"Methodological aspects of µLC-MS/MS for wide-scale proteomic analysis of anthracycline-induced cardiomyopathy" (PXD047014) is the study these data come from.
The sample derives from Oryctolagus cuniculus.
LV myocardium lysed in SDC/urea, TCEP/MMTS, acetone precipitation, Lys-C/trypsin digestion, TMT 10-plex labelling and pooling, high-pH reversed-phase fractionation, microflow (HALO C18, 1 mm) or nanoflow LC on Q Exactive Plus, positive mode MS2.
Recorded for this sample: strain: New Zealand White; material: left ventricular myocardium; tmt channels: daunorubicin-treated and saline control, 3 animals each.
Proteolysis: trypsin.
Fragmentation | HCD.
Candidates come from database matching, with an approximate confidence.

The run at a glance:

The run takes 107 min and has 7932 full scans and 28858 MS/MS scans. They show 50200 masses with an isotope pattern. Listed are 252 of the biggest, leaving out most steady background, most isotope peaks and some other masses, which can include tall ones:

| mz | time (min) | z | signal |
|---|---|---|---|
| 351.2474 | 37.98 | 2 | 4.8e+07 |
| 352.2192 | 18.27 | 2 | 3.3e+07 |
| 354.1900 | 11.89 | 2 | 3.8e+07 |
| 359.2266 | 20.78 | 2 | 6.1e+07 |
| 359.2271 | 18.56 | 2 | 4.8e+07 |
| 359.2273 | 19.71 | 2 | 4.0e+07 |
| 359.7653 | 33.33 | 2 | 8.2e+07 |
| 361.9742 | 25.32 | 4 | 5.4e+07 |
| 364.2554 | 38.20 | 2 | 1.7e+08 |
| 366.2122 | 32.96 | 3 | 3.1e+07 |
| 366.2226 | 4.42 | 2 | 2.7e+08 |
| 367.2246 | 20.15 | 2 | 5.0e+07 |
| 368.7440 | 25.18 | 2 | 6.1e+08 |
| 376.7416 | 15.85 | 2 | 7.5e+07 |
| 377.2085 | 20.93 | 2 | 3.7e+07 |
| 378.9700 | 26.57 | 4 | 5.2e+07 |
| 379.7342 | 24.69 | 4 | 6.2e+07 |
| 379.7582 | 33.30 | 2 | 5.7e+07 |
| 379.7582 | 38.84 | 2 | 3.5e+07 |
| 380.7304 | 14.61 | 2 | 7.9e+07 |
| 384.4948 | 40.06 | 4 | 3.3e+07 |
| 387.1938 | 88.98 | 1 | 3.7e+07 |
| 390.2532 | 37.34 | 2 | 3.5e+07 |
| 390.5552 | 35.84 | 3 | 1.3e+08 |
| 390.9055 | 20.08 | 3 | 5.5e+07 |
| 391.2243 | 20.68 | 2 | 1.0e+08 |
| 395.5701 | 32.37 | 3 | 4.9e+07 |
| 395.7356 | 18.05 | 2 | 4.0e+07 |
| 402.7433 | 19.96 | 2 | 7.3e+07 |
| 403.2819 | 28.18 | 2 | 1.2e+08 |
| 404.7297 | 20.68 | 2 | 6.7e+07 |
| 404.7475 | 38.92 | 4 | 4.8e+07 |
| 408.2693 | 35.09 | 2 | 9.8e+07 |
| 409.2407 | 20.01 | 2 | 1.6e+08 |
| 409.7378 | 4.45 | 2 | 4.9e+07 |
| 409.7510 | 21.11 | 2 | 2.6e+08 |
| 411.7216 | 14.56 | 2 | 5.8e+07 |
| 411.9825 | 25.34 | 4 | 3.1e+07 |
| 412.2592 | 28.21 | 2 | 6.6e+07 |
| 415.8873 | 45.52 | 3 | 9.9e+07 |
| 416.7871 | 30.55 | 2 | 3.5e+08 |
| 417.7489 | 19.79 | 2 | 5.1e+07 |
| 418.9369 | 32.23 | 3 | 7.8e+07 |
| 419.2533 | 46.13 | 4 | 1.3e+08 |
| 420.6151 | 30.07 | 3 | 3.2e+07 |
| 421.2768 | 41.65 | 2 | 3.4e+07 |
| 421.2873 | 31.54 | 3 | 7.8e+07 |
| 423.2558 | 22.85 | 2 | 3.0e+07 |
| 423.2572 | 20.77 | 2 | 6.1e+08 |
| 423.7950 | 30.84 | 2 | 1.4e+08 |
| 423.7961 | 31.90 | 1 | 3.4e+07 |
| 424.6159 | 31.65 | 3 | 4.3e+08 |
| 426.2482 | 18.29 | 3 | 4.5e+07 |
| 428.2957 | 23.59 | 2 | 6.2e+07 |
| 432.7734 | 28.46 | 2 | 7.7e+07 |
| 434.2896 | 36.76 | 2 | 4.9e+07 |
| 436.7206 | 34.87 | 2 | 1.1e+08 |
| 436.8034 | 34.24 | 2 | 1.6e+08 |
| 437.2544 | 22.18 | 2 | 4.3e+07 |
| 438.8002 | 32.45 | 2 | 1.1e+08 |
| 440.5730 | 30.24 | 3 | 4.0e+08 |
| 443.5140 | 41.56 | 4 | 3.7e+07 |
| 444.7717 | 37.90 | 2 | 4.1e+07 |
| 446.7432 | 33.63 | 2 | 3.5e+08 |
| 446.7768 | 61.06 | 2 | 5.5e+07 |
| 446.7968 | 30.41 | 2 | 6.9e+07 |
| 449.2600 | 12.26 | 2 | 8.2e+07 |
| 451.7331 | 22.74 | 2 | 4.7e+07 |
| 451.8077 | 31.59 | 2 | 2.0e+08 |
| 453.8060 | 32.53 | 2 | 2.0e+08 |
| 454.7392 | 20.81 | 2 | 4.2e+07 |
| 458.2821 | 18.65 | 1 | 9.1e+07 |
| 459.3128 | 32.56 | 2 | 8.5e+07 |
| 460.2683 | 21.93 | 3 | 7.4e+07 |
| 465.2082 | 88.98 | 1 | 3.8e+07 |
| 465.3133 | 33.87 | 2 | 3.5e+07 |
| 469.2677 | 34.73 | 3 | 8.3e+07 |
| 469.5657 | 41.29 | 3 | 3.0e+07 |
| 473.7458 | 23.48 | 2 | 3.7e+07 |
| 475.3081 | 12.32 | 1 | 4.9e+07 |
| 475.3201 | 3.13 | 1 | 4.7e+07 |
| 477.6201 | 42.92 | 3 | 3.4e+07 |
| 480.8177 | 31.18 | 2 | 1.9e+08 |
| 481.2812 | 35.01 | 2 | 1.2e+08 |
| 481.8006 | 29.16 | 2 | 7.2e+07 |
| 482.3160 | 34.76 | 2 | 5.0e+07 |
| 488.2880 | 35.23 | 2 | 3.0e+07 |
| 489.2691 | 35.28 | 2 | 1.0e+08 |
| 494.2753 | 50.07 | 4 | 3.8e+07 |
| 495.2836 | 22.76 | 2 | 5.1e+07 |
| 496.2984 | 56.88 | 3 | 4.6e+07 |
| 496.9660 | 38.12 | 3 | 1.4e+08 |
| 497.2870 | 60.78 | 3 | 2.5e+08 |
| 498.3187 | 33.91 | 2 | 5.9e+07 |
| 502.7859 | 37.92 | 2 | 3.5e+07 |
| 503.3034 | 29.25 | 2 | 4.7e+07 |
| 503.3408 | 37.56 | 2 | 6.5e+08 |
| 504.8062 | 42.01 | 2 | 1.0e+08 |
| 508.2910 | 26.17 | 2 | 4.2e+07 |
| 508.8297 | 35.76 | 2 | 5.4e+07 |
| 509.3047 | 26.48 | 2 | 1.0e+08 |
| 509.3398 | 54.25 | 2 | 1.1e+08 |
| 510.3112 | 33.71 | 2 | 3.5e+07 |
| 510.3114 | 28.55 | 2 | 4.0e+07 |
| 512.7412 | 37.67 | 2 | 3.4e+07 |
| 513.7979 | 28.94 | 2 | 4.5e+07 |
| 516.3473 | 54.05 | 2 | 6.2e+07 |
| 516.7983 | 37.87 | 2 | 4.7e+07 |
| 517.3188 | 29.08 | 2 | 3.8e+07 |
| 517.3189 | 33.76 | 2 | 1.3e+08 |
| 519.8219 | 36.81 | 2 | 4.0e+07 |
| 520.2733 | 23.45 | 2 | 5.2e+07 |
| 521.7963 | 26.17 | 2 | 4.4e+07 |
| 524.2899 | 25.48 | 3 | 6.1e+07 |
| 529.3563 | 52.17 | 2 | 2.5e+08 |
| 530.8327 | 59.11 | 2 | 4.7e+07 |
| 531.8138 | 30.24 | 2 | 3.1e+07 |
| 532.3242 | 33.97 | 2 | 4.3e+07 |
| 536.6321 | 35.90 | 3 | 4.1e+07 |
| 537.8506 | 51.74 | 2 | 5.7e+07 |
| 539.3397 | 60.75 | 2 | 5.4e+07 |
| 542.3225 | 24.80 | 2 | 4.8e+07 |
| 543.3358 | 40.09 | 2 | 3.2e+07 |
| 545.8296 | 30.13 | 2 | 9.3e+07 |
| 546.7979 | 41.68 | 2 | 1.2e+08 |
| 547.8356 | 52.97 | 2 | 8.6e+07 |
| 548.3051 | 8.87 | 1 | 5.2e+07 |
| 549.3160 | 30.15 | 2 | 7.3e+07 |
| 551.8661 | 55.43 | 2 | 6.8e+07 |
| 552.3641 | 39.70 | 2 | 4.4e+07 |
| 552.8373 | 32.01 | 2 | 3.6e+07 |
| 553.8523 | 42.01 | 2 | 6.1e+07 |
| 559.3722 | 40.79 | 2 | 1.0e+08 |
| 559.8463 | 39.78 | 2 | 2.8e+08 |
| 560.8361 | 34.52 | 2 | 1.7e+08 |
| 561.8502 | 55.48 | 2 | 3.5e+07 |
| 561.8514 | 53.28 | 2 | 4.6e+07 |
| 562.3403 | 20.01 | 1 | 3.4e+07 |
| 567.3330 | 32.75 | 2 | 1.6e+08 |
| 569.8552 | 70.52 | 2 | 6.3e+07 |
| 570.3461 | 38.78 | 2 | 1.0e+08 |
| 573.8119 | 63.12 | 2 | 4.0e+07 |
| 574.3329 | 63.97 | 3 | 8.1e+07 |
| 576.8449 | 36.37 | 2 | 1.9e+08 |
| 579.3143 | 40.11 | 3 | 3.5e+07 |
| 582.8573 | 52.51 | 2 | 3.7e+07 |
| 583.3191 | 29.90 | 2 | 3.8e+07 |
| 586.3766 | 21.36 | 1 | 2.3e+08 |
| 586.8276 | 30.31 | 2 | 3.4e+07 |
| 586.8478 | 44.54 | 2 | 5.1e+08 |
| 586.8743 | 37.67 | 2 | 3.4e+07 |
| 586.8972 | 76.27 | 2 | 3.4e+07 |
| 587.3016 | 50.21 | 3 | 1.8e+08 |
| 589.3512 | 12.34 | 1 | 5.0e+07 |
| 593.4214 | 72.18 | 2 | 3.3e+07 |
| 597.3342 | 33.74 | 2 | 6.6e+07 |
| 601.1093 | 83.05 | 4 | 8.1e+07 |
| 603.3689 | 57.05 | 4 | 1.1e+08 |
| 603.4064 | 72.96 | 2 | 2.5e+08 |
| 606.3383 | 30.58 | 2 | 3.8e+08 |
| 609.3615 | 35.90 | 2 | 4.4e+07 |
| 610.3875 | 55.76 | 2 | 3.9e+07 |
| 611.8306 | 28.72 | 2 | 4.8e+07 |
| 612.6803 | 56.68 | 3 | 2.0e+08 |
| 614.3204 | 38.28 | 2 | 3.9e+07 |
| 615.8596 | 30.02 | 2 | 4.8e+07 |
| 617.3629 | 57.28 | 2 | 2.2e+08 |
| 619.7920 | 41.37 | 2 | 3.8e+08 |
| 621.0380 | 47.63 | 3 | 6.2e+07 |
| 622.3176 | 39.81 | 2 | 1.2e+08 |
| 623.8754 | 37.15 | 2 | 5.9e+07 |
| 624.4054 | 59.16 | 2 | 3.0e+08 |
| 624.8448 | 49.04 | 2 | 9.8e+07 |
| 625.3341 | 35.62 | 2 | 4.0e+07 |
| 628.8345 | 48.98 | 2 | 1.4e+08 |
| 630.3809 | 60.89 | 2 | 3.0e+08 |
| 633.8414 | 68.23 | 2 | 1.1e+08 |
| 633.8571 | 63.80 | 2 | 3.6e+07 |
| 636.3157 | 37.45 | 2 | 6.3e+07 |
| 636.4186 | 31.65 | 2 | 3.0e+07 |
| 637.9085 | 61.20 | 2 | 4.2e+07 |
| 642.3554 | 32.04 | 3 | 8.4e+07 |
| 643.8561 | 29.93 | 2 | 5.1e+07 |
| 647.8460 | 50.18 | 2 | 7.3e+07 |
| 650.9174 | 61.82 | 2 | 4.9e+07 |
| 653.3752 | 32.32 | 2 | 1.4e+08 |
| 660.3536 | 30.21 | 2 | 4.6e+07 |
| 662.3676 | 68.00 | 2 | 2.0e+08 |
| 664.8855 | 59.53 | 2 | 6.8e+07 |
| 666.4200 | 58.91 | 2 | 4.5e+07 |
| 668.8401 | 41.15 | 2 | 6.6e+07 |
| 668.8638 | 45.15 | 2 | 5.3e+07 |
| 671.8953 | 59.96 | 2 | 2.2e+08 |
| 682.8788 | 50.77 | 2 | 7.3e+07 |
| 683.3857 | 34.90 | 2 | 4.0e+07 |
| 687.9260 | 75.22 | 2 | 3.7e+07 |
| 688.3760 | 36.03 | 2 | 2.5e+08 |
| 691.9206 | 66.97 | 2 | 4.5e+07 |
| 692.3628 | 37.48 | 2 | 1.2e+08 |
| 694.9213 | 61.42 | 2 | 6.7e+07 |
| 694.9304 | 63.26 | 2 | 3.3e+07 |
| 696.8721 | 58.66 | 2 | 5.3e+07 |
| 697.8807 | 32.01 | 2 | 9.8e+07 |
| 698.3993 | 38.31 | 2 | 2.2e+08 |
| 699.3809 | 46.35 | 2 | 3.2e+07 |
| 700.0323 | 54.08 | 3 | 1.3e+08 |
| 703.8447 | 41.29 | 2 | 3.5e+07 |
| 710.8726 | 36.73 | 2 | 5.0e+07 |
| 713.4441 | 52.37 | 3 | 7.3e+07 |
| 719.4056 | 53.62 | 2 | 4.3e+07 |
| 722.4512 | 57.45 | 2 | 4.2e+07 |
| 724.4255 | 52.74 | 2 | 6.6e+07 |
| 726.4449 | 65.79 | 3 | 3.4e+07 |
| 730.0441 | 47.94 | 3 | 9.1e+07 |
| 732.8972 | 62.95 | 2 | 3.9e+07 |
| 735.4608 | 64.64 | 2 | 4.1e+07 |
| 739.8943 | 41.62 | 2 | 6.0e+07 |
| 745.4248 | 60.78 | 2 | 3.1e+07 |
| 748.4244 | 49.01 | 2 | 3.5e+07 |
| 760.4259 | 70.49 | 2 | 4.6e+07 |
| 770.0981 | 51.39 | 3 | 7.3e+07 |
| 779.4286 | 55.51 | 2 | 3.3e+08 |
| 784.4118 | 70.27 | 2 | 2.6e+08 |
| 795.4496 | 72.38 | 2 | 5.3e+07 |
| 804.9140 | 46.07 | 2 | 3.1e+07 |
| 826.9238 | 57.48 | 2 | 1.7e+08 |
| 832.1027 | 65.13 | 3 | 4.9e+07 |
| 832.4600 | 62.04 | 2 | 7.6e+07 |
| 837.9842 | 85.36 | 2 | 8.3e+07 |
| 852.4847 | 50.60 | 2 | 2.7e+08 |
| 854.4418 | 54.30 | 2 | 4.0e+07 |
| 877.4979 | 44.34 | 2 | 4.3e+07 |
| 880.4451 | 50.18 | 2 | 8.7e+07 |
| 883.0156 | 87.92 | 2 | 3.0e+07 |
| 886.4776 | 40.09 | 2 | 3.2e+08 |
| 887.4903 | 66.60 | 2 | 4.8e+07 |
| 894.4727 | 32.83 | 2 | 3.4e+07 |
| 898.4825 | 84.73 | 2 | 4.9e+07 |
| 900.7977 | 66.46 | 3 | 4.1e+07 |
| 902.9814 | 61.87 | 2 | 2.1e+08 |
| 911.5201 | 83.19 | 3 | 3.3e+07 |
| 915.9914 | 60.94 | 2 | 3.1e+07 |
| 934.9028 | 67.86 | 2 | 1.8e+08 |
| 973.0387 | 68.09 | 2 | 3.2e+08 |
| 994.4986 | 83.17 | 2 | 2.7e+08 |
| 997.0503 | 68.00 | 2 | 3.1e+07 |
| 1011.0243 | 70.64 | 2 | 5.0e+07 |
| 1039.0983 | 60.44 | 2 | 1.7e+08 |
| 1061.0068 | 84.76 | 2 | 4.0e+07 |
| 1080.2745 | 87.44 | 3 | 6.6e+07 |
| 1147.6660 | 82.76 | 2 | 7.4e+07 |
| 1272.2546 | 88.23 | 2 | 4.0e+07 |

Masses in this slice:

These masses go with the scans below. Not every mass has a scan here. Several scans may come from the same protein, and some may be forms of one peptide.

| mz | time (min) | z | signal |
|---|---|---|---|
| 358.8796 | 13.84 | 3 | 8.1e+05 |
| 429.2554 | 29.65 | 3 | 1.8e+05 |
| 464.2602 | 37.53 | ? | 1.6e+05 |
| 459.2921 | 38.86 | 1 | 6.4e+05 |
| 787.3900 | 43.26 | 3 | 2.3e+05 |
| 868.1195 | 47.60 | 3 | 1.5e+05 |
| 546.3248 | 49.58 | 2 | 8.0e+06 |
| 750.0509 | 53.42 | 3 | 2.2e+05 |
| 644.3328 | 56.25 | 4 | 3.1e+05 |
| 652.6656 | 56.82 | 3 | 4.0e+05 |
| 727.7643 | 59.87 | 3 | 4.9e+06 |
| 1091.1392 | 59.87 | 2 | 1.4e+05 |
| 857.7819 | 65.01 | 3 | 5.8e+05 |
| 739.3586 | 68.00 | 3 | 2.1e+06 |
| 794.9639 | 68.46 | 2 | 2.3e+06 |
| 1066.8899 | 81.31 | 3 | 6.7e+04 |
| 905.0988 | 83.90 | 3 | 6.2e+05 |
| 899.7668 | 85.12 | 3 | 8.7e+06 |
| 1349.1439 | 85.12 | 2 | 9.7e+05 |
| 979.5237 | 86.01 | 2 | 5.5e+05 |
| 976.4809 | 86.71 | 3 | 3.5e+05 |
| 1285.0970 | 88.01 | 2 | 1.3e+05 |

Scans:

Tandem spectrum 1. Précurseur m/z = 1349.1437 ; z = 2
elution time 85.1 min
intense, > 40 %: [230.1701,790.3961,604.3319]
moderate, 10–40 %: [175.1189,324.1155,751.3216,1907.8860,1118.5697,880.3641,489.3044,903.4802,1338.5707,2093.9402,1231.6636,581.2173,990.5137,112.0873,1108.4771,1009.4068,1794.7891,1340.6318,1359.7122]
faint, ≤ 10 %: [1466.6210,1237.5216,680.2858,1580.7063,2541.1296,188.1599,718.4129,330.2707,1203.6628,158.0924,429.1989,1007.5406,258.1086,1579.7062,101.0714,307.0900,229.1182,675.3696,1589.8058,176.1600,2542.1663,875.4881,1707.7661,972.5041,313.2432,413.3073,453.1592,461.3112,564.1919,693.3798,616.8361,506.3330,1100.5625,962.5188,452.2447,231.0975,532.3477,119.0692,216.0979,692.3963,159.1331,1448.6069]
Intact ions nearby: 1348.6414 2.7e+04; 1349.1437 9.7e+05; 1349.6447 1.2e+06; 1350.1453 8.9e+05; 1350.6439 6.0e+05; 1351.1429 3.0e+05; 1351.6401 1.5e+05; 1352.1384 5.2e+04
Fragment assignments: 175.1189 y1 +R; 324.1155 y2 +C[Methylthio]; 453.1592 y3 +E; 581.2173 y4 +Q; 680.2858 y5 +V; 751.3216 y6 +A; 880.3641 y7 +E; 1009.4068 y8 +E; 1108.4771 y9 +V; 1237.5216 y10 +E; 1338.5707 y11 +T; 1466.6210 y12 +Q; 1579.7062 y13 +L; 1707.7661 y14 +Q; 1794.7891 y15 +S; 1907.8860 y16 +L; 2093.9402 y18 +AD; 489.3044 b2 +K[TMT6plex]M; 604.3319 b3 +D; 675.3696 b4 +A; 790.3961 b5 +D; 903.4802 b6 +L; 990.5137 b7 +S; 1118.5697 b8 +Q; 1231.6636 b9 +L; 1359.7122 b10 +Q; 1589.8058 b12 +TE; 158.0924 y1-NH3; 307.0900 y2-NH3; 564.1919 y4-NH3; 1448.6069 y12-H2O; 972.5041 b7-H2O; 1100.5625 b8-H2O; 330.2707 a1; 461.3112 a2; 875.4881 a6; 962.5188 a7; 1203.6628 a9; 1340.6318 precursor-NH3 2+; 216.0979 internal-SQ; 229.1182 internal-DL; 231.0975 internal-TE; 258.1086 internal-QE; 429.1989 internal-VEEA; 101.0714 imm Q; 112.0873 imm R-NH3; 230.1701 intact tag; 1580.7063 y13 isotope
Candidate sequences:
#1 K[TMT6plex]MDADLSQLQTEVEEAVQEC[Methylthio]R: 99%
Protein: Myosin-7 (MYH7, G1TW48)

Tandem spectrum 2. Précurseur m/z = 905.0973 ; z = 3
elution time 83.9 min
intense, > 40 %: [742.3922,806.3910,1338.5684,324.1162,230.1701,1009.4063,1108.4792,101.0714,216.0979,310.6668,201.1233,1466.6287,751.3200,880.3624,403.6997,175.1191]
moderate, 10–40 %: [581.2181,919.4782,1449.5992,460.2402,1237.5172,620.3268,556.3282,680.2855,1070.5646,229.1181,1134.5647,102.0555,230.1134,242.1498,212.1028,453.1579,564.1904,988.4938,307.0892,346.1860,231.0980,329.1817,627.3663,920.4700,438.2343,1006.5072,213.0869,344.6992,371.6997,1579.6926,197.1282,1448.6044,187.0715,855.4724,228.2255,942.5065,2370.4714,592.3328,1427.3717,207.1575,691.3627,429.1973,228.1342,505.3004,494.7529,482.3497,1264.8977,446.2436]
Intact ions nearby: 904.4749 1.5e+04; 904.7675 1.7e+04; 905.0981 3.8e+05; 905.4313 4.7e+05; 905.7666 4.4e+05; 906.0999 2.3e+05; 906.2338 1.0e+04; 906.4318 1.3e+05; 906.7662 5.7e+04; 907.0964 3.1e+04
Compared with scan 1, this peptide measures about 16.00 Da heavier. The peaks in common include scan 1's y6, y7, y8, y9, y10, y11, y12 and y13. Shifted by that mass: that scan's b2 to 505.3004, b3 to 620.3268, b4 to 691.3627, b5 to 806.3910, b6 to 919.4782.
Fragment assignments: 175.1191 y1 +R; 324.1162 y2 +C[Methylthio]; 453.1579 y3 +E; 581.2181 y4 +Q; 680.2855 y5 +V; 751.3200 y6 +A; 880.3624 y7 +E; 1009.4063 y8 +E; 1108.4792 y9 +V; 1237.5172 y10 +E; 1338.5684 y11 +T; 1466.6287 y12 +Q; 1579.6926 y13 +L; 505.3004 b2 +K[TMT6plex]M[Oxidation]; 620.3268 b3 +D; 310.6668 b3 2+; 691.3627 b4 +A; 346.1860 b4 2+; 806.3910 b5 +D; 403.6997 b5 2+; 919.4782 b6 +L; 460.2402 b6 2+; 1006.5072 b7 +S; 1134.5647 b8 +Q; 307.0892 y2-NH3; 564.1904 y4-NH3; 1448.6044 y12-H2O; 1449.5992 y12-NH3; 556.3282 b3-CH4SO; 627.3663 b4-CH4SO; 742.3922 b5-CH4SO; 855.4724 b6-CH4SO; 942.5065 b7-CH4SO; 988.4938 b7-H2O; 494.7529 b7-H2O 2+; 1070.5646 b8-CH4SO; 592.3328 a3; 187.0715 internal-DA; 201.1233 internal-LS; 212.1028 internal-QT-H2O; 213.0869 internal-TE-H2O; 216.0979 internal-SQ; 228.1342 internal-VQ; 229.1181 internal-DL; 230.1134 internal-QT; 231.0980 internal-TE; 242.1498 internal-QL; 329.1817 internal-LSQ; 429.1973 internal-VEEA; 101.0714 imm Q; 102.0555 imm E; 230.1701 intact tag
Candidate sequences:
#1 K[TMT6plex]M[Oxidation]DADLSQLQTEVEEAVQEC[Methylthio]R: 55%
#2 [TMT6plex]-KM[Oxidation]DADLSQLQTEVEEAVQEC[Methylthio]R: 45%
Protein: Myosin-7 (MYH7, G1TW48)

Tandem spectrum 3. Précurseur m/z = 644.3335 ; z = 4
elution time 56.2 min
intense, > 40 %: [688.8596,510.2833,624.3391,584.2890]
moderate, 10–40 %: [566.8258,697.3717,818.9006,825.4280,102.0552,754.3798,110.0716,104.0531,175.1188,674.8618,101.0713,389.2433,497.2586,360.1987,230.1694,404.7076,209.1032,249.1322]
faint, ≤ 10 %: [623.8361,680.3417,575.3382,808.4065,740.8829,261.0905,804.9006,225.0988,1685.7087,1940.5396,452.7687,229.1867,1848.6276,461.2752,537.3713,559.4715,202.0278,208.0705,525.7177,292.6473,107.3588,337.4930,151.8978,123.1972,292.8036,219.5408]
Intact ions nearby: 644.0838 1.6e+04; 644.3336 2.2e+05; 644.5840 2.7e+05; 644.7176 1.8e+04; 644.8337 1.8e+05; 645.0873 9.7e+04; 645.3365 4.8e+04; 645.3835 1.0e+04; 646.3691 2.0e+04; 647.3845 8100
Fragment assignments: 175.1188 y1 +R; 360.1987 y3 +AN; 497.2586 y4 +H; 249.1322 y4 2+; 584.2890 y5 +S; 292.6473 y5 2+; 697.3717 y6 +L; 825.4280 y7 +Q; 452.7687 b4 2+; 510.2833 b5 2+ +D; 566.8258 b6 2+ +L; 624.3391 b7 2+ +N[Deamidated]; 688.8596 b8 2+ +E; 754.3798 b9 2+ +M; 818.9006 b10 2+ +E; 680.3417 y6-NH3; 808.4065 y7-NH3; 404.7076 y7-NH3 2+; 209.1032 internal-HA; 225.0988 internal-SH; 261.0905 internal-ME; 101.0713 imm Q; 102.0552 imm E; 104.0531 imm M; 110.0716 imm H; 230.1694 intact tag
Candidate sequences:
#1 [TMT6plex]-K[TMT6plex]MEGDLN[Deamidated]EMEIQLSHANR: 99%
Protein: Myosin-7 (MYH7, G1TW48)

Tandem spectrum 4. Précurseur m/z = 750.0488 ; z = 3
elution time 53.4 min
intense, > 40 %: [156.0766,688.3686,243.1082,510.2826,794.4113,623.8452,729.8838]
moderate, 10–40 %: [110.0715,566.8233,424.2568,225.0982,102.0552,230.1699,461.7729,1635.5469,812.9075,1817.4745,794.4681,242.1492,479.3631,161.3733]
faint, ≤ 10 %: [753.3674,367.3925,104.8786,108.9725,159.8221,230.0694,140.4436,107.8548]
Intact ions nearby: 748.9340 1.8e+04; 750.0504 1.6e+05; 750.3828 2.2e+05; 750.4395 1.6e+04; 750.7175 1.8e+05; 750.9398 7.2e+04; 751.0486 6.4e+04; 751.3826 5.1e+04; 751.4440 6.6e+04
Fragment assignments: 156.0766 y1 +H; 243.1082 y2 +S; 424.2568 b3 2+ +[TMT6plex]-K[TMT6plex]ME; 510.2826 b5 2+ +GD; 566.8233 b6 2+ +L; 623.8452 b7 2+ +N; 688.3686 b8 2+ +E; 225.0982 y2-H2O; 753.3674 b9-NH3 2+; 242.1492 internal-IQ; 102.0552 imm E; 110.0715 imm H; 230.1699 intact tag
Candidate sequences:
#1 [TMT6plex]-K[TMT6plex]MEGDLNEM[Oxidation]EIQLSH: 99%
Protein: Myosin-7 (MYH7, G1TW48)

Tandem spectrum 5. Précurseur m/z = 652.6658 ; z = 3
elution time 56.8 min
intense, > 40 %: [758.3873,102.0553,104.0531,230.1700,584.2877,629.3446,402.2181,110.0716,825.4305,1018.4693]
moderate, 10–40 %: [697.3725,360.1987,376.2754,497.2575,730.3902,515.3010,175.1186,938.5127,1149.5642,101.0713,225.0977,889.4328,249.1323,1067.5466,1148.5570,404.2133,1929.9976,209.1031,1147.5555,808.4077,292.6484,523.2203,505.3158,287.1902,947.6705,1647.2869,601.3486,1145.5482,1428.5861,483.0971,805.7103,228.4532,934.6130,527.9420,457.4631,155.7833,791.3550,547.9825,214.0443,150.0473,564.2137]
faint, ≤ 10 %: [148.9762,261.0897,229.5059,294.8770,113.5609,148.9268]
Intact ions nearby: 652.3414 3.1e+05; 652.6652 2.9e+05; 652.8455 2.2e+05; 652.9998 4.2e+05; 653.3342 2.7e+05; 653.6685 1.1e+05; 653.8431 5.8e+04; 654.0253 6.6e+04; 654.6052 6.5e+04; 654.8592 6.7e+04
Compared with scan 3, the neutral mass is about 618.33 Da lighter. The peaks in common include that scan's y1, y3, y4, y4 2+, y5, y5 2+, y6 and y7.
Fragment assignments: 175.1186 y1 +R; 360.1987 y3 +AN; 497.2575 y4 +H; 249.1323 y4 2+; 584.2877 y5 +S; 292.6484 y5 2+; 697.3725 y6 +L; 825.4305 y7 +Q; 938.5127 y8 +I; 287.1902 b1 +[TMT6plex]-G; 402.2181 b2 +D; 515.3010 b3 +L; 629.3446 b4 +N; 758.3873 b5 +E; 889.4328 b6 +M; 1018.4693 b7 +E; 808.4077 y7-NH3; 404.2133 y7-H2O 2+; 601.3486 a4; 730.3902 a5; 209.1031 internal-HA; 225.0977 internal-SH; 261.0897 internal-EM; 101.0713 imm Q; 102.0553 imm E; 104.0531 imm M; 110.0716 imm H; 230.1700 intact tag
Candidate sequences:
#1 [TMT6plex]-GDLNEMEIQLSHANR: 99%
Protein: Myosin-7 (MYH7, G1TW48)

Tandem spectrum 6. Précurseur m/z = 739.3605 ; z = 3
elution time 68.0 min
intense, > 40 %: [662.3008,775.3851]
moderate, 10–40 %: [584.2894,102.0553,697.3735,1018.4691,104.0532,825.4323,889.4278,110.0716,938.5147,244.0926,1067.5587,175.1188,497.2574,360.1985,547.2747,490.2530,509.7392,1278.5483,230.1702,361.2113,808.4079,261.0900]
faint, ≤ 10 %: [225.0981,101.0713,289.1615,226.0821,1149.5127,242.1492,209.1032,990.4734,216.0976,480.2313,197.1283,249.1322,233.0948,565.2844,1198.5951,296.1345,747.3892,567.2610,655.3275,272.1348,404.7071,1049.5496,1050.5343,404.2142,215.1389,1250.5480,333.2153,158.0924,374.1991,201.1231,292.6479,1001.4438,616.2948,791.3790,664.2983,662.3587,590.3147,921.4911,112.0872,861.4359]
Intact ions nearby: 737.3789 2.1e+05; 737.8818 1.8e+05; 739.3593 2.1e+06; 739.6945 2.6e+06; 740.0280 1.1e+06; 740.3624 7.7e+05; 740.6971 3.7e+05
Compared with scan 5, the neutral mass is about 260.08 Da heavier. Recurring here: that scan's y3, y4, y4 2+, y5, y5 2+, y6, y7 and y8. Shifted by that mass: scan 5's b1 to 547.2747 (b3 here), b2 to 662.3008 (b4 here), b3 to 775.3851 (b5 here), b4 to 889.4278 (b6 here), b5 to 1018.4691 (b7 here).
Fragment assignments: 175.1188 y1 +R; 289.1615 y2 +N; 360.1985 y3 +A; 497.2574 y4 +H; 249.1322 y4 2+; 584.2894 y5 +S; 292.6479 y5 2+; 697.3735 y6 +L; 825.4323 y7 +Q; 938.5147 y8 +I; 1067.5587 y9 +E; 1198.5951 y10 +M; 361.2113 b1 +[TMT6plex]-M; 490.2530 b2 +E; 547.2747 b3 +G; 662.3008 b4 +D; 775.3851 b5 +L; 889.4278 b6 +N; 1018.4691 b7 +E; 1149.5127 b8 +M; 1278.5483 b9 +E; 158.0924 y1-NH3; 272.1348 y2-NH3; 480.2313 y4-NH3; 567.2610 y5-NH3; 808.4079 y7-NH3; 404.2142 y7-H2O 2+; 404.7071 y7-NH3 2+; 921.4911 y8-NH3; 1049.5496 y9-H2O; 1050.5343 y9-NH3; 1001.4438 b7-NH3; 333.2153 a1; 747.3892 a5; 861.4359 a6; 990.4734 a7; 201.1231 internal-LS; 209.1032 internal-HA; 216.0976 internal-NE-CO; 225.0981 internal-SH; 226.0821 internal-NE-H2O; 233.0948 internal-EM-CO; 242.1492 internal-IQ; 244.0926 internal-NE; 261.0900 internal-EM; 296.1345 internal-SHA; 101.0713 imm Q; 102.0553 imm E; 104.0532 imm M; 110.0716 imm H; 112.0872 imm R-NH3; 230.1702 intact tag
Candidate sequences:
#1 [TMT6plex]-MEGDLNEMEIQLSHANR: 99%
Protein: Myosin-7 (MYH7, G1TW48)

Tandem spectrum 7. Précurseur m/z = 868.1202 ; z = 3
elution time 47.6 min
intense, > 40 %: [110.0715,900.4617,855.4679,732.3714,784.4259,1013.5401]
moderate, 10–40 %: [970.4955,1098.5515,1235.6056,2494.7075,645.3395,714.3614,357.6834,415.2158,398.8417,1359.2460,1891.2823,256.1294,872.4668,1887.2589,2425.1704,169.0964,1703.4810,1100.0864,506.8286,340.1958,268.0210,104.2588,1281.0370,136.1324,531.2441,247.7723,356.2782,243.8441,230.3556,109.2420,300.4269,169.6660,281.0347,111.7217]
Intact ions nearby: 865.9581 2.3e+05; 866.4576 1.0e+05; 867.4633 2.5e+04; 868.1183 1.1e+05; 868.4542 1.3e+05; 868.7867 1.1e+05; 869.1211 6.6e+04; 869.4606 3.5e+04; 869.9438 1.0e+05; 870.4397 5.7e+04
Fragment assignments: 784.4259 y8; 855.4679 y9 +A; 970.4955 y10 +D; 1098.5515 y11 +Q; 1235.6056 y12 +H; 645.3395 b4; 732.3714 b5 +S; 900.4617 b7 +PA; 1013.5401 b8 +L; 714.3614 b5-H2O; 872.4668 a7; 169.0964 internal-PA; 256.1294 internal-SPA; 110.0715 imm H
Candidate sequences:
#1 [TMT6plex]-GTQESPALPSAVHQDAPVTSGPAR: 90%
Protein: Striated muscle-specific serine/threonine-protein kinase (SPEG, B7NZH2)

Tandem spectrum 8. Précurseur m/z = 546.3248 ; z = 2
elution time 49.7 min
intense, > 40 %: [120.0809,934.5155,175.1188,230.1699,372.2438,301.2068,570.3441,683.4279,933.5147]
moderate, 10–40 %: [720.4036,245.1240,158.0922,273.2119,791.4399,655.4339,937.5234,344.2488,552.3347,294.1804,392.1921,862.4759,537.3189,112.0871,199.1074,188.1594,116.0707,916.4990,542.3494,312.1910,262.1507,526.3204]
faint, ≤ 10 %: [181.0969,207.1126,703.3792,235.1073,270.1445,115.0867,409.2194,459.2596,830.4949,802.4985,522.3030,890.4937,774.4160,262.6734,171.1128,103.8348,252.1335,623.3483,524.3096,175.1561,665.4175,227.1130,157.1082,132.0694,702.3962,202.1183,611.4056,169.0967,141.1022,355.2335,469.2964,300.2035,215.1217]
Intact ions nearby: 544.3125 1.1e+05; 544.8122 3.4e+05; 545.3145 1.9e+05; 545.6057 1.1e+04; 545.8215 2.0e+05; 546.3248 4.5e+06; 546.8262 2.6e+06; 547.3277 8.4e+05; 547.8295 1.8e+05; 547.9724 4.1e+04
Fragment assignments: 175.1188 y1 +R; 262.1507 y2 +S; 409.2194 y3 +F; 522.3030 y4 +I; 623.3483 y5 +T; 720.4036 y6 +P; 791.4399 y7 +A; 301.2068 b1 +[TMT6plex]-A; 372.2438 b2 +A; 469.2964 b3 +P; 570.3441 b4 +T; 683.4279 b5 +I; 830.4949 b6 +F; 157.1082 y1-H2O; 158.0922 y1-NH3; 245.1240 y2-NH3; 392.1921 y3-NH3; 702.3962 y6-H2O; 703.3792 y6-NH3; 774.4160 y7-NH3; 552.3347 b4-H2O; 665.4175 b5-H2O; 273.2119 a1; 344.2488 a2; 542.3494 a4; 655.4339 a5; 802.4985 a6; 537.3189 precursor-H2O 2+; 141.1022 internal-AP-CO; 169.0967 internal-AP; 171.1128 internal-PT-CO; 181.0969 internal-PT-H2O; 199.1074 internal-PT; 207.1126 internal-FS-CO; 235.1073 internal-FS; 252.1335 internal-APT-H2O; 270.1445 internal-APT; 294.1804 internal-PTI-H2O; 312.1910 internal-PTI; 459.2596 internal-PTIF; 112.0871 imm R-NH3; 120.0809 imm F; 230.1699 intact tag
Candidate sequences:
#1 [TMT6plex]-AAPTIFSR: 99%
Protein: HIT domain-containing protein (HINT2, G1U3V0)

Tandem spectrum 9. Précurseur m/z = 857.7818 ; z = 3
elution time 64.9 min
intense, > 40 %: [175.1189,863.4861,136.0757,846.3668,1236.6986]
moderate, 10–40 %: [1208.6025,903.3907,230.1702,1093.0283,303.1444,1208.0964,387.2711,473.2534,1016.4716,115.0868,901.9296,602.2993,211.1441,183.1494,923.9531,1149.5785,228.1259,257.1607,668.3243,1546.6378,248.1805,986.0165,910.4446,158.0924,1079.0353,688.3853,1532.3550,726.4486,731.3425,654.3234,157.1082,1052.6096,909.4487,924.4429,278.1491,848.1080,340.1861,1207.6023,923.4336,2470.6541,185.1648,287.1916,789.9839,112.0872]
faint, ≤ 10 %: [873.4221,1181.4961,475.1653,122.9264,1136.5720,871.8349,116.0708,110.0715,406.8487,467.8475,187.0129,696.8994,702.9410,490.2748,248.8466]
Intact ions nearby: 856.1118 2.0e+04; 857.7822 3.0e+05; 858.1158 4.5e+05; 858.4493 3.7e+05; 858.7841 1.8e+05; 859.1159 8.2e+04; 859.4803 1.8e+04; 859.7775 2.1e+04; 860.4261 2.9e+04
Fragment assignments: 175.1189 y1 +R; 387.2711 y3 +LV; 726.4486 y6 +PLE; 1052.6096 y10; 1236.6986 y12 +PS; 696.8994 y13 2+ +R; 863.4861 y16 2+ +GIY; 287.1916 b1 +[TMT6plex]-G; 473.2534 b3 +GE; 602.2993 b4 +E; 731.3425 b5 +E; 846.3668 b6 +D; 903.3907 b7 +G; 1016.4716 b8 +I; 668.3243 b10 2+ +YR; 923.4336 b16 2+; 1093.0283 b19 2+ +PLE; 1149.5785 b20 2+ +L; 157.1082 y1-H2O; 158.0924 y1-NH3; 257.1607 y2-NH3; 688.3853 y13-NH3 2+; 183.1494 internal-PL-CO; 211.1441 internal-PL; 340.1861 internal-PLE; 490.2748 internal-GIYR; 112.0872 imm R-NH3; 136.0757 imm Y; 230.1702 intact tag
Candidate sequences:
#1 [TMT6plex]-GGEEEDGIYRPSPAGTPLELVR: 99%
Protein: Striated muscle-specific serine/threonine-protein kinase (SPEG, B7NZH2)

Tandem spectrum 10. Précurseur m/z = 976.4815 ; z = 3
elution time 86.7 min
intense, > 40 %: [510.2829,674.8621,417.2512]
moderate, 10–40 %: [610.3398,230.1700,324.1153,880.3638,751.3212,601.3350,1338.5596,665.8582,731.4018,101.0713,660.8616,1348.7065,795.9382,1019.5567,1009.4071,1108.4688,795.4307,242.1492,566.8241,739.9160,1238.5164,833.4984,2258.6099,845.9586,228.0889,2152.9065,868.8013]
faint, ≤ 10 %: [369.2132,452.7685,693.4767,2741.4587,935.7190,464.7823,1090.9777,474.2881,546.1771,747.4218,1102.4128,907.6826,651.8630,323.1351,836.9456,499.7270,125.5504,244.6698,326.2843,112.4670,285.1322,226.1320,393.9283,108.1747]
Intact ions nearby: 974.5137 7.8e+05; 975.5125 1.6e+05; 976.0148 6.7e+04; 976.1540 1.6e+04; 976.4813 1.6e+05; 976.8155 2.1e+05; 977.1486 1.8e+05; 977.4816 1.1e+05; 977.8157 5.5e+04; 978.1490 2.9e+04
Compared with scan 1, this peptide measures about 230.15 Da heavier. The peaks in common include scan 1's y2, y6, y7, y8, y9 and y11. Shifted by that mass: that scan's b8 to 1348.7065.
Fragment assignments: 324.1153 y2 +C[Methylthio]R; 751.3212 y6; 880.3638 y7 +E; 1009.4071 y8 +E; 1108.4688 y9 +V; 1338.5596 y11 +TE; 833.4984 b3 +[TMT6plex]-K[TMT6plex]MD; 417.2512 b3 2+; 452.7685 b4 2+ +A; 1019.5567 b5 +D; 510.2829 b5 2+; 566.8241 b6 2+ +L; 610.3398 b7 2+ +S; 1348.7065 b8 +Q[Deamidated]; 674.8621 b8 2+; 731.4018 b9 2+ +L; 795.4307 b10 2+ +Q; 845.9586 b11 2+ +T; 601.3350 b7-H2O 2+; 665.8582 b8-H2O 2+; 836.9456 b11-H2O 2+; 242.1492 internal-LQ; 101.0713 imm Q; 230.1700 intact tag; 795.9382 b10 2+ isotope
Candidate sequences:
#1 [TMT6plex]-K[TMT6plex]MDADLSQ[Deamidated]LQTEVEEAVQEC[Methylthio]R: 99%
Protein: Myosin-7 (MYH7, G1TW48)

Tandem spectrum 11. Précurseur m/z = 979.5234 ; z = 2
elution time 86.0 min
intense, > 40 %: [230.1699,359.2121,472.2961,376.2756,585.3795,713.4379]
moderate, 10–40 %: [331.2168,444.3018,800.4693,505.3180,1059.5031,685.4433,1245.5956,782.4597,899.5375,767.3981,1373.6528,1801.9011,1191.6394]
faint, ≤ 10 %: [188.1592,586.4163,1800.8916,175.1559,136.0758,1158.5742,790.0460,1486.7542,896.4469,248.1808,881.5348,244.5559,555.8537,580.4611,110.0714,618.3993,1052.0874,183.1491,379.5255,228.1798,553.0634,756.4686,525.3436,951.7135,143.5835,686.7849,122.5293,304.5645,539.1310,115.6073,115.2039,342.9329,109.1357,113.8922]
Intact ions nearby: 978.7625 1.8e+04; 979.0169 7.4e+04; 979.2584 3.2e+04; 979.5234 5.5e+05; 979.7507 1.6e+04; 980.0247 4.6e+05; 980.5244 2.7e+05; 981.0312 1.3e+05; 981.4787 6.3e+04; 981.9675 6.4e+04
Fragment assignments: 376.2756 y1 +K[TMT6plex]; 505.3180 y2 +E; 618.3993 y3 +I; 767.3981 y4 +C[Methylthio]; 896.4469 y5 +E; 1059.5031 y6 +Y; 1158.5742 y7 +V; 1245.5956 y8 +S; 1373.6528 y9 +Q; 1486.7542 y10 +L; 359.2121 b1 +[TMT6plex]-E; 472.2961 b2 +I; 585.3795 b3 +L; 713.4379 b4 +Q; 800.4693 b5 +S; 899.5375 b6 +V; 1191.6394 b8 +YE; 782.4597 b5-H2O; 881.5348 b6-H2O; 331.2168 a1; 444.3018 a2; 685.4433 a4; 136.0758 imm Y; 230.1699 intact tag
Candidate sequences:
#1 [TMT6plex]-EILQSVYEC[Methylthio]IEK[TMT6plex]: 99%
Protein: glycerol kinase (GK, A0A5F9D1H9)

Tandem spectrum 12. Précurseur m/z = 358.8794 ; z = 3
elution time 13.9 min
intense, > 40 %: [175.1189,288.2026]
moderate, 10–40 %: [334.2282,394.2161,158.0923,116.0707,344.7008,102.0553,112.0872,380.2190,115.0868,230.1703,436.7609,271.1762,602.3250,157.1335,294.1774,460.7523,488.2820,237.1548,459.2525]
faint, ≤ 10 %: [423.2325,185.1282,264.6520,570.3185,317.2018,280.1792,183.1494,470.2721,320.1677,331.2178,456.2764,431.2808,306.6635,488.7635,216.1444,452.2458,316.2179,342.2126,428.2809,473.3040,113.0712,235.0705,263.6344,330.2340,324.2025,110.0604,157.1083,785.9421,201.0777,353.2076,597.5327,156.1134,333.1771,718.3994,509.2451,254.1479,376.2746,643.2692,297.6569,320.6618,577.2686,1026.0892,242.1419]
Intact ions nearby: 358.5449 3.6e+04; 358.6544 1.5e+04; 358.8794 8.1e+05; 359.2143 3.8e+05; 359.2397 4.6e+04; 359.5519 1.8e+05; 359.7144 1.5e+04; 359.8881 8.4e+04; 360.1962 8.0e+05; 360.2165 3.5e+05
Fragment assignments: 175.1189 y1 +R; 288.2026 y2 +I; 488.2820 y4 +EA; 602.3250 y5 +N; 317.2018 b1 +[TMT6plex]-S; 473.3040 b2 +R; 237.1548 b2 2+; 294.1774 b3 2+ +N; 394.2161 b5 2+ +EA; 157.1083 y1-H2O; 158.0923 y1-NH3; 271.1762 y2-NH3; 342.2126 y3-NH3; 470.2721 y4-H2O; 456.2764 b2-NH3; 570.3185 b3-NH3; 157.1335 internal-AI-CO; 185.1282 internal-AI; 102.0553 imm E; 112.0872 imm R-NH3; 230.1703 intact tag
Candidate sequences:
#1 [TMT6plex]-SRNEAIR: 45%
#2 [TMT6plex]-SRNEALR: 45%
Protein: Myosin-7 (MYH7, G1TW48)

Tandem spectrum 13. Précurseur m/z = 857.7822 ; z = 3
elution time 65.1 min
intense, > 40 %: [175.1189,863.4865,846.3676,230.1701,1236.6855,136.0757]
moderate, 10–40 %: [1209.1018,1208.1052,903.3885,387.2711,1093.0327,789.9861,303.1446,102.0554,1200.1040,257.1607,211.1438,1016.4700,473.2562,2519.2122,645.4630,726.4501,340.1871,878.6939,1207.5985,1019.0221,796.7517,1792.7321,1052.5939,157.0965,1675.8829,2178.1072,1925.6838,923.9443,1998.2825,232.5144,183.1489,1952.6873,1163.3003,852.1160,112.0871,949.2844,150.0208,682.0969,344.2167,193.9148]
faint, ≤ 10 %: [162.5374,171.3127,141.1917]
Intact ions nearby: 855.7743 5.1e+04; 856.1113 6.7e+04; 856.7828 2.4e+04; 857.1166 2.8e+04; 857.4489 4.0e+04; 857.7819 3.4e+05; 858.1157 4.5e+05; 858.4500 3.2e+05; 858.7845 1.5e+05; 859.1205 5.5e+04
Same precursor as scan 9 and at about the same time. The peaks in common include scan 9's b7, b8, b19 2+, y1, y3, y6, y12 and y16 2+.
Fragment assignments: 175.1189 y1 +R; 387.2711 y3 +LV; 726.4501 y6 +PLE; 1236.6855 y12; 863.4865 y16 2+; 344.2167 b2 +[TMT6plex]-GG; 473.2562 b3 +E; 846.3676 b6 +EED; 903.3885 b7 +G; 1016.4700 b8 +I; 1093.0327 b19 2+; 257.1607 y2-NH3; 183.1489 internal-PL-CO; 211.1438 internal-PL; 340.1871 internal-PLE; 102.0554 imm E; 112.0871 imm R-NH3; 136.0757 imm Y; 230.1701 intact tag
Candidate sequences:
#1 [TMT6plex]-GGEEEDGIYRPSPAGTPLELVR: 90%
Protein: Striated muscle-specific serine/threonine-protein kinase (SPEG, B7NZH2)

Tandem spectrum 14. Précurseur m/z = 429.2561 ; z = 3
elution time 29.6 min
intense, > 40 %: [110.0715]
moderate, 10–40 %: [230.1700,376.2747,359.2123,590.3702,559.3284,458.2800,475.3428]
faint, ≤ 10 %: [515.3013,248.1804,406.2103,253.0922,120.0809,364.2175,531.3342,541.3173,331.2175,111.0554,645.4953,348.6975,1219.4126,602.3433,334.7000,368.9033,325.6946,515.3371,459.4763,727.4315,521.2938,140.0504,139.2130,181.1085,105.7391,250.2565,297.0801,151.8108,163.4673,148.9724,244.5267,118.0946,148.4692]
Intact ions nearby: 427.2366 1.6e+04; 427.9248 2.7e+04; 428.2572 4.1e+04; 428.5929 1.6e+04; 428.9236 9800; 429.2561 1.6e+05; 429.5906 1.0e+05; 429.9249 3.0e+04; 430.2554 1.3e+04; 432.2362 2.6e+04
Fragment assignments: 376.2747 y1 +K[TMT6plex]; 475.3428 y2 +V; 590.3702 y3 +D; 727.4315 y4 +H; 364.2175 y4 2+; 359.2123 b1 +[TMT6plex]-E; 458.2800 b2 +V; 559.3284 b3 +T; 348.6975 b4 2+ +H; 406.2103 b5 2+ +D; 541.3173 b3-H2O; 331.2175 a1; 531.3342 a3; 253.0922 internal-HD; 110.0715 imm H; 230.1700 intact tag
Candidate sequences:
#1 [TMT6plex]-EVTHDVK[TMT6plex]: 95%
Protein: Amyloid beta like protein 2 (APLP2, A0A5F9C4I8)

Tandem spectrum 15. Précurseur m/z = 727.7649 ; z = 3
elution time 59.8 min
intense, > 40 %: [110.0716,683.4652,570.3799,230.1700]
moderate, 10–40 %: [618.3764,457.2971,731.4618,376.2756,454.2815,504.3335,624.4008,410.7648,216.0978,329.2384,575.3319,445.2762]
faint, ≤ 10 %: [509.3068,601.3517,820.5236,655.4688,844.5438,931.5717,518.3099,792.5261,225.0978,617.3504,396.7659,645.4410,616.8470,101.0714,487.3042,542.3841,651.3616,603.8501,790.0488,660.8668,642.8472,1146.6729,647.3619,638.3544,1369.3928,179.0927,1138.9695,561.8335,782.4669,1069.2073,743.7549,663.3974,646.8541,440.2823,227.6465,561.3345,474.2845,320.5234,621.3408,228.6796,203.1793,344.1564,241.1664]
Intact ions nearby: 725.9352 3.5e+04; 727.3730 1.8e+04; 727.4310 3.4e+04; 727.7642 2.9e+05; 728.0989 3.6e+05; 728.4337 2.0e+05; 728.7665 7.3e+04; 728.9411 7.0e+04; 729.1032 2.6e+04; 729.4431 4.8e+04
Fragment assignments: 376.2756 y1 +K[TMT6plex]; 504.3335 y2 +Q; 618.3764 y3 +N; 731.4618 y4 +I; 844.5438 y5 +L; 931.5717 y6 +S; 1146.6729 y8 +NT; 329.2384 b1 +[TMT6plex]-V; 457.2971 b2 +Q; 570.3799 b3 +L; 683.4652 b4 +L; 820.5236 b5 +H; 410.7648 b5 2+; 454.2815 b6 2+ +S; 518.3099 b7 2+ +Q; 575.3319 b8 2+ +N; 487.3042 y2-NH3; 601.3517 y3-NH3; 445.2762 b6-H2O 2+; 509.3068 b7-H2O 2+; 616.8470 b9-H2O 2+; 542.3841 a3; 655.4688 a4; 792.5261 a5; 216.0978 internal-SQ; 225.0978 internal-HS; 344.1564 internal-QNT; 101.0714 imm Q; 110.0716 imm H; 230.1700 intact tag; 617.3504 b9-H2O 2+ isotope
Candidate sequences:
#1 [TMT6plex]-VQLLHSQNTSLINQK[TMT6plex]: 99%
Protein: Myosin-7 (MYH7, G1TW48)

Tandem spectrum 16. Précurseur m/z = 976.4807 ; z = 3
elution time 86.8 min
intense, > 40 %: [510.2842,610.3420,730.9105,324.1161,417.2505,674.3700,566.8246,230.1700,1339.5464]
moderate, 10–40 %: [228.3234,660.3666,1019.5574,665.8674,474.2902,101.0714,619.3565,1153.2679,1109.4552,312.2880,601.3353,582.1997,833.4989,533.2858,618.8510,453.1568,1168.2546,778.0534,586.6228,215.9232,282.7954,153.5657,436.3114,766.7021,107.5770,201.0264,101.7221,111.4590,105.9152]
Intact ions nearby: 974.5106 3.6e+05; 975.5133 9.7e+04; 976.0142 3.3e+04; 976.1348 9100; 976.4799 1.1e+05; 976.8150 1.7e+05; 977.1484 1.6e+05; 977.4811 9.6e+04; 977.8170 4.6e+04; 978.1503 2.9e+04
The same precursor as scan 10 and at about the same time. A modification may sit on another residue here, which would move the fragments between the two sites. Shared peaks include scan 10's b3, b3 2+, b5, b5 2+, b6 2+, b7 2+ and y2.
Fragment assignments: 324.1161 y2 +C[Methylthio]R; 453.1568 y3 +E; 582.1997 y4 +Q[Deamidated]; 1109.4552 y9; 1339.5464 y11 +TE; 833.4989 b3 +[TMT6plex]-K[TMT6plex]MD; 417.2505 b3 2+; 1019.5574 b5 +AD; 510.2842 b5 2+; 566.8246 b6 2+ +L; 610.3420 b7 2+ +S; 674.3700 b8 2+ +Q; 730.9105 b9 2+ +L; 601.3353 b7-H2O 2+; 101.0714 imm Q; 230.1700 intact tag
Candidate sequences:
#1 [TMT6plex]-K[TMT6plex]MDADLSQLQTEVEEAVQ[Deamidated]EC[Methylthio]R: 98%
Protein: Myosin-7 (MYH7, G1TW48)

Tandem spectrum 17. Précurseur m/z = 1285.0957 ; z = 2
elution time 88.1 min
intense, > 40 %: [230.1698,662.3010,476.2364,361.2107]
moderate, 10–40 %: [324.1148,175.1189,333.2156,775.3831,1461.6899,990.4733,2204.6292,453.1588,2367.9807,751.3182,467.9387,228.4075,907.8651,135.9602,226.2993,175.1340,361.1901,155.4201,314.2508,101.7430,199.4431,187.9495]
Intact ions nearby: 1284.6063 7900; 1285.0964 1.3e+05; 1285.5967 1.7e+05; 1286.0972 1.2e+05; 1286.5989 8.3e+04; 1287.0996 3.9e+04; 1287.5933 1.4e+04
Relative to scan 1, the neutral mass is about 128.10 Da lighter. The peaks in common include that scan's y1, y2, y3 and y6. Moved by the same mass: scan 1's b2 to 361.2107 (b1 here), b3 to 476.2364 (b2 here), b5 to 662.3010 (b4 here), b6 to 775.3831 (b5 here), b8 to 990.4733 (b7 here).
Fragment assignments: 175.1189 y1 +R; 324.1148 y2 +C[Methylthio]; 453.1588 y3 +E; 751.3182 y6 +AVQ; 361.2107 b1 +[TMT6plex]-M; 476.2364 b2 +D; 662.3010 b4 +AD; 775.3831 b5 +L; 990.4733 b7 +SQ; 1461.6899 b11; 333.2156 a1; 230.1698 intact tag
Candidate sequences:
#1 [TMT6plex]-MDADLSQLQTEVEEAVQEC[Methylthio]R: 99%
Protein: Myosin-7 (MYH7, G1TW48)

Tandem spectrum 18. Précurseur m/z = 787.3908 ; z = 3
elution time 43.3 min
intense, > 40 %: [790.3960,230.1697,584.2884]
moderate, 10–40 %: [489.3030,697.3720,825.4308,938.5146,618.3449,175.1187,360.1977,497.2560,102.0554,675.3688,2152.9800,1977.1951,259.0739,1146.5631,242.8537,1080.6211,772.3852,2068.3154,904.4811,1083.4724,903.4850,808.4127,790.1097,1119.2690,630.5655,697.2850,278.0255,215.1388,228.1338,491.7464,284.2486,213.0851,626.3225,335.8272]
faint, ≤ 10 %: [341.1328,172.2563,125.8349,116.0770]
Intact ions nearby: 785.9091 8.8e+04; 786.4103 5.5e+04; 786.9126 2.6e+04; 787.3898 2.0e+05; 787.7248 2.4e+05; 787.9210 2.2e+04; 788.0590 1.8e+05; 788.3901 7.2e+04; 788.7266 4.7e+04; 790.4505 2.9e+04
Relative to scan 6, the neutral mass is about 144.09 Da heavier. The peaks in common include that scan's y1, y3, y4, y5, y6, y7 and y8.
Fragment assignments: 175.1187 y1 +R; 360.1977 y3 +AN; 497.2560 y4 +H; 584.2884 y5 +S; 697.3720 y6 +L; 825.4308 y7 +Q; 938.5146 y8 +I; 489.3030 b2 +K[TMT6plex]M; 618.3449 b3 +E; 675.3688 b4 +G; 790.3960 b5 +D; 903.4850 b6 +L; 1146.5631 b8 +NE; 772.3852 b5-H2O; 228.1338 internal-LN; 102.0554 imm E; 230.1697 intact tag; 904.4811 b6 isotope
Candidate sequences:
#1 K[TMT6plex]MEGDLNEM[Oxidation]EIQLSHANR: 99%
Protein: Myosin-7 (MYH7, G1TW48)

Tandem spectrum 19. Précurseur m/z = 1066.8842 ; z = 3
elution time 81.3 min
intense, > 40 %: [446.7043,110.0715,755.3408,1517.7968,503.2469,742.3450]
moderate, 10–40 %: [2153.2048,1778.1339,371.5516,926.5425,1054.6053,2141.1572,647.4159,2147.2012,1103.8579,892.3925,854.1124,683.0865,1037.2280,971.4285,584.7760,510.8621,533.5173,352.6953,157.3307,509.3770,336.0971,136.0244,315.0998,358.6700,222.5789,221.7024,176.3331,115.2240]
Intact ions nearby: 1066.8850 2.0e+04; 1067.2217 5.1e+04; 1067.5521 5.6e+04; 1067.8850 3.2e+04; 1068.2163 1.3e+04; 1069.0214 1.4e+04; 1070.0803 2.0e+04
Fragment assignments: 926.5425 y9; 1054.6053 y11 +GA; 1517.7968 y16; 755.3408 b5; 892.3925 b6 +H; 446.7043 b6 2+; 503.2469 b7 2+ +L; 584.7760 b8 2+ +Y; 742.3450 b11 2+ +VTD; 110.0715 imm H
Candidate sequences:
#1 [TMT6plex]-AAC[Methylthio]YAHLYVTDVVPGPPDGAPQVVAVTGR: 90%
Protein: Striated muscle-specific serine/threonine-protein kinase (SPEG, B7NZH2)

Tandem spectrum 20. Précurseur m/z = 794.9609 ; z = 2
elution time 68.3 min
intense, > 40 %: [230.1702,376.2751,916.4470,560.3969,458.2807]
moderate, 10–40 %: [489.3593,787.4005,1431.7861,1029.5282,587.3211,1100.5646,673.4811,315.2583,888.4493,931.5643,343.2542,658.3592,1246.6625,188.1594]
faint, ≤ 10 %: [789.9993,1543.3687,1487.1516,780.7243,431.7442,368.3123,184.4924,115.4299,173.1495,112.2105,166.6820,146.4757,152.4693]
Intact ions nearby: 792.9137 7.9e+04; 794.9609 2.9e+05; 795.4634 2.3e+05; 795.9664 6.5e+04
Fragment assignments: 376.2751 y1 +K[TMT6plex]; 489.3593 y2 +L; 560.3969 y3 +A; 673.4811 y4 +L; 931.5643 y6 +EQ[Deamidated]; 1246.6625 y9 +DEA; 343.2542 b1 +[TMT6plex]-L; 458.2807 b2 +D; 587.3211 b3 +E; 658.3592 b4 +A; 787.4005 b5 +E; 916.4470 b6 +Q[Deamidated]; 1029.5282 b7 +L; 1100.5646 b8 +A; 315.2583 a1; 888.4493 a6; 230.1702 intact tag
Candidate sequences:
#1 [TMT6plex]-LDEAEQ[Deamidated]LALK[TMT6plex]: 50%
#2 [TMT6plex]-LDEAEQ[Deamidated]IALK[TMT6plex]: 50%
Protein: Myosin-7 (MYH7, G1TW48) (or a close relative)

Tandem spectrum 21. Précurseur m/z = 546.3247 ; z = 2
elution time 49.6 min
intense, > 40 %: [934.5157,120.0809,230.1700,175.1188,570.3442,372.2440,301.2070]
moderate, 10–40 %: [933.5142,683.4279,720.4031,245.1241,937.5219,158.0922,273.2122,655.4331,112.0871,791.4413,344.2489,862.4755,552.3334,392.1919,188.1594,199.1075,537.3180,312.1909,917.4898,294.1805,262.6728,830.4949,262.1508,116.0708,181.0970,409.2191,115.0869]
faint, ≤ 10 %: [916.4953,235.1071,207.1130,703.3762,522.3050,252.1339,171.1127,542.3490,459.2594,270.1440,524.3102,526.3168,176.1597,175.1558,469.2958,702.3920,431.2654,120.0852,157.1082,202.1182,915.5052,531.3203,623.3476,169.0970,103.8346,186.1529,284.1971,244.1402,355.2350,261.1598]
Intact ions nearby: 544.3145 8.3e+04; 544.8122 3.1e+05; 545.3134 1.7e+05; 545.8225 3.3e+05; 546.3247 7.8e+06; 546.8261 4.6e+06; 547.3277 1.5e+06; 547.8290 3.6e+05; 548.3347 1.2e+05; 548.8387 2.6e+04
The same precursor as scan 8 and at about the same time. Shared peaks include scan 8's b6, y1, y2, y3, y4, y5, y6 and y7.
Fragment assignments: 175.1188 y1 +R; 262.1508 y2 +S; 409.2191 y3 +F; 522.3050 y4 +I; 623.3476 y5 +T; 720.4031 y6 +P; 791.4413 y7 +A; 301.2070 b1 +[TMT6plex]-A; 372.2440 b2 +A; 469.2958 b3 +P; 570.3442 b4 +T; 683.4279 b5 +I; 830.4949 b6 +F; 157.1082 y1-H2O; 158.0922 y1-NH3; 244.1402 y2-H2O; 245.1241 y2-NH3; 392.1919 y3-NH3; 702.3920 y6-H2O; 703.3762 y6-NH3; 552.3334 b4-H2O; 273.2122 a1; 344.2489 a2; 542.3490 a4; 655.4331 a5; 537.3180 precursor-H2O 2+; 169.0970 internal-AP; 171.1127 internal-PT-CO; 181.0970 internal-PT-H2O; 199.1075 internal-PT; 207.1130 internal-FS-CO; 235.1071 internal-FS; 252.1339 internal-APT-H2O; 261.1598 internal-IF; 270.1440 internal-APT; 294.1805 internal-PTI-H2O; 312.1909 internal-PTI; 459.2594 internal-PTIF; 112.0871 imm R-NH3; 120.0809 imm F; 230.1700 intact tag
Candidate sequences:
#1 [TMT6plex]-AAPTIFSR: 99%
Protein: HIT domain-containing protein (HINT2, G1U3V0)

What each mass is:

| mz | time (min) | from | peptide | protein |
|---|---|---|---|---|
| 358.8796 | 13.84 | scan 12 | [TMT6plex]-SRNEAIR (I or L uncertain) | MYH7 |
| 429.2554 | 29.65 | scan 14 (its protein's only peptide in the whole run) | [TMT6plex]-EVTHDVK[TMT6plex] | APLP2 (rests on one peptide) |
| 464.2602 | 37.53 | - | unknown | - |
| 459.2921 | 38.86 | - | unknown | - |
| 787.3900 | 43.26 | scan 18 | K[TMT6plex]MEGDLNEM[Oxidation]EIQLSHANR | MYH7 |
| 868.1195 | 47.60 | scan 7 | [TMT6plex]-GTQESPALPSAVHQDAPVTSGPAR | SPEG |
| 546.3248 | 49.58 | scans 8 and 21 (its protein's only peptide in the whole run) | [TMT6plex]-AAPTIFSR | HINT2 (rests on one peptide) |
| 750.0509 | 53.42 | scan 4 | [TMT6plex]-K[TMT6plex]MEGDLNEM[Oxidation]EIQLSH | MYH7 |
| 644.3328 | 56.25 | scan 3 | [TMT6plex]-K[TMT6plex]MEGDLN[Deamidated]EMEIQLSHANR | MYH7 |
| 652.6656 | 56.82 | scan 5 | [TMT6plex]-GDLNEMEIQLSHANR | MYH7 |
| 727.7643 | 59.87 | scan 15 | [TMT6plex]-VQLLHSQNTSLINQK[TMT6plex] | MYH7 |
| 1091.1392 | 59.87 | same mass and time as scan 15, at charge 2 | [TMT6plex]-VQLLHSQNTSLINQK[TMT6plex] | MYH7 |
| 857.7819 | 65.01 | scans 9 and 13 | [TMT6plex]-GGEEEDGIYRPSPAGTPLELVR | SPEG |
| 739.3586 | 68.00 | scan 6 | [TMT6plex]-MEGDLNEMEIQLSHANR | MYH7 |
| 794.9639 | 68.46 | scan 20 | [TMT6plex]-LDEAEQ[Deamidated]LALK[TMT6plex] (I or L uncertain) | MYH7 (or a close relative) |
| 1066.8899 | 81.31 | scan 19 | [TMT6plex]-AAC[Methylthio]YAHLYVTDVVPGPPDGAPQVVAVTGR | SPEG |
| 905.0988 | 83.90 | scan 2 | K[TMT6plex]M[Oxidation]DADLSQLQTEVEEAVQEC[Methylthio]R (site uncertain) | MYH7 |
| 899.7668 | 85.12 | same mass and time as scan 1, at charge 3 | K[TMT6plex]MDADLSQLQTEVEEAVQEC[Methylthio]R | MYH7 |
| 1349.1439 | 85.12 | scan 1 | K[TMT6plex]MDADLSQLQTEVEEAVQEC[Methylthio]R | MYH7 |
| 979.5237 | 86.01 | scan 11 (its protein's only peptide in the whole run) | [TMT6plex]-EILQSVYEC[Methylthio]IEK[TMT6plex] | glycerol kinase (A0A5F9D1H9) (rests on one peptide) |
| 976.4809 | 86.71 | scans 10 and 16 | [TMT6plex]-K[TMT6plex]MDADLSQ[Deamidated]LQTEVEEAVQEC[Methylthio]R | MYH7 |
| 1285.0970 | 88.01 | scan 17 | [TMT6plex]-MDADLSQLQTEVEEAVQEC[Methylthio]R | MYH7 |

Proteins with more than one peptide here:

- Scans 1, 2, 3, 4, 5, 6, 10, 12, 15, 16, 17, 18 and 20: 9 peptides of Myosin-7 (MYH7, G1TW48). These scans cover residues 1607-1613, 1617-1634, 1713-1727, 1729-1749 and 1797-1806 of its 1935 residues. 1 of the peptides could also come from a close relative.
- Scans 7, 9, 13 and 19: 3 peptides of Striated muscle-specific serine/threonine-protein kinase (SPEG, B7NZH2). These scans cover residues 1268-1296, 2360-2381 and 2765-2788 of its 3257 residues.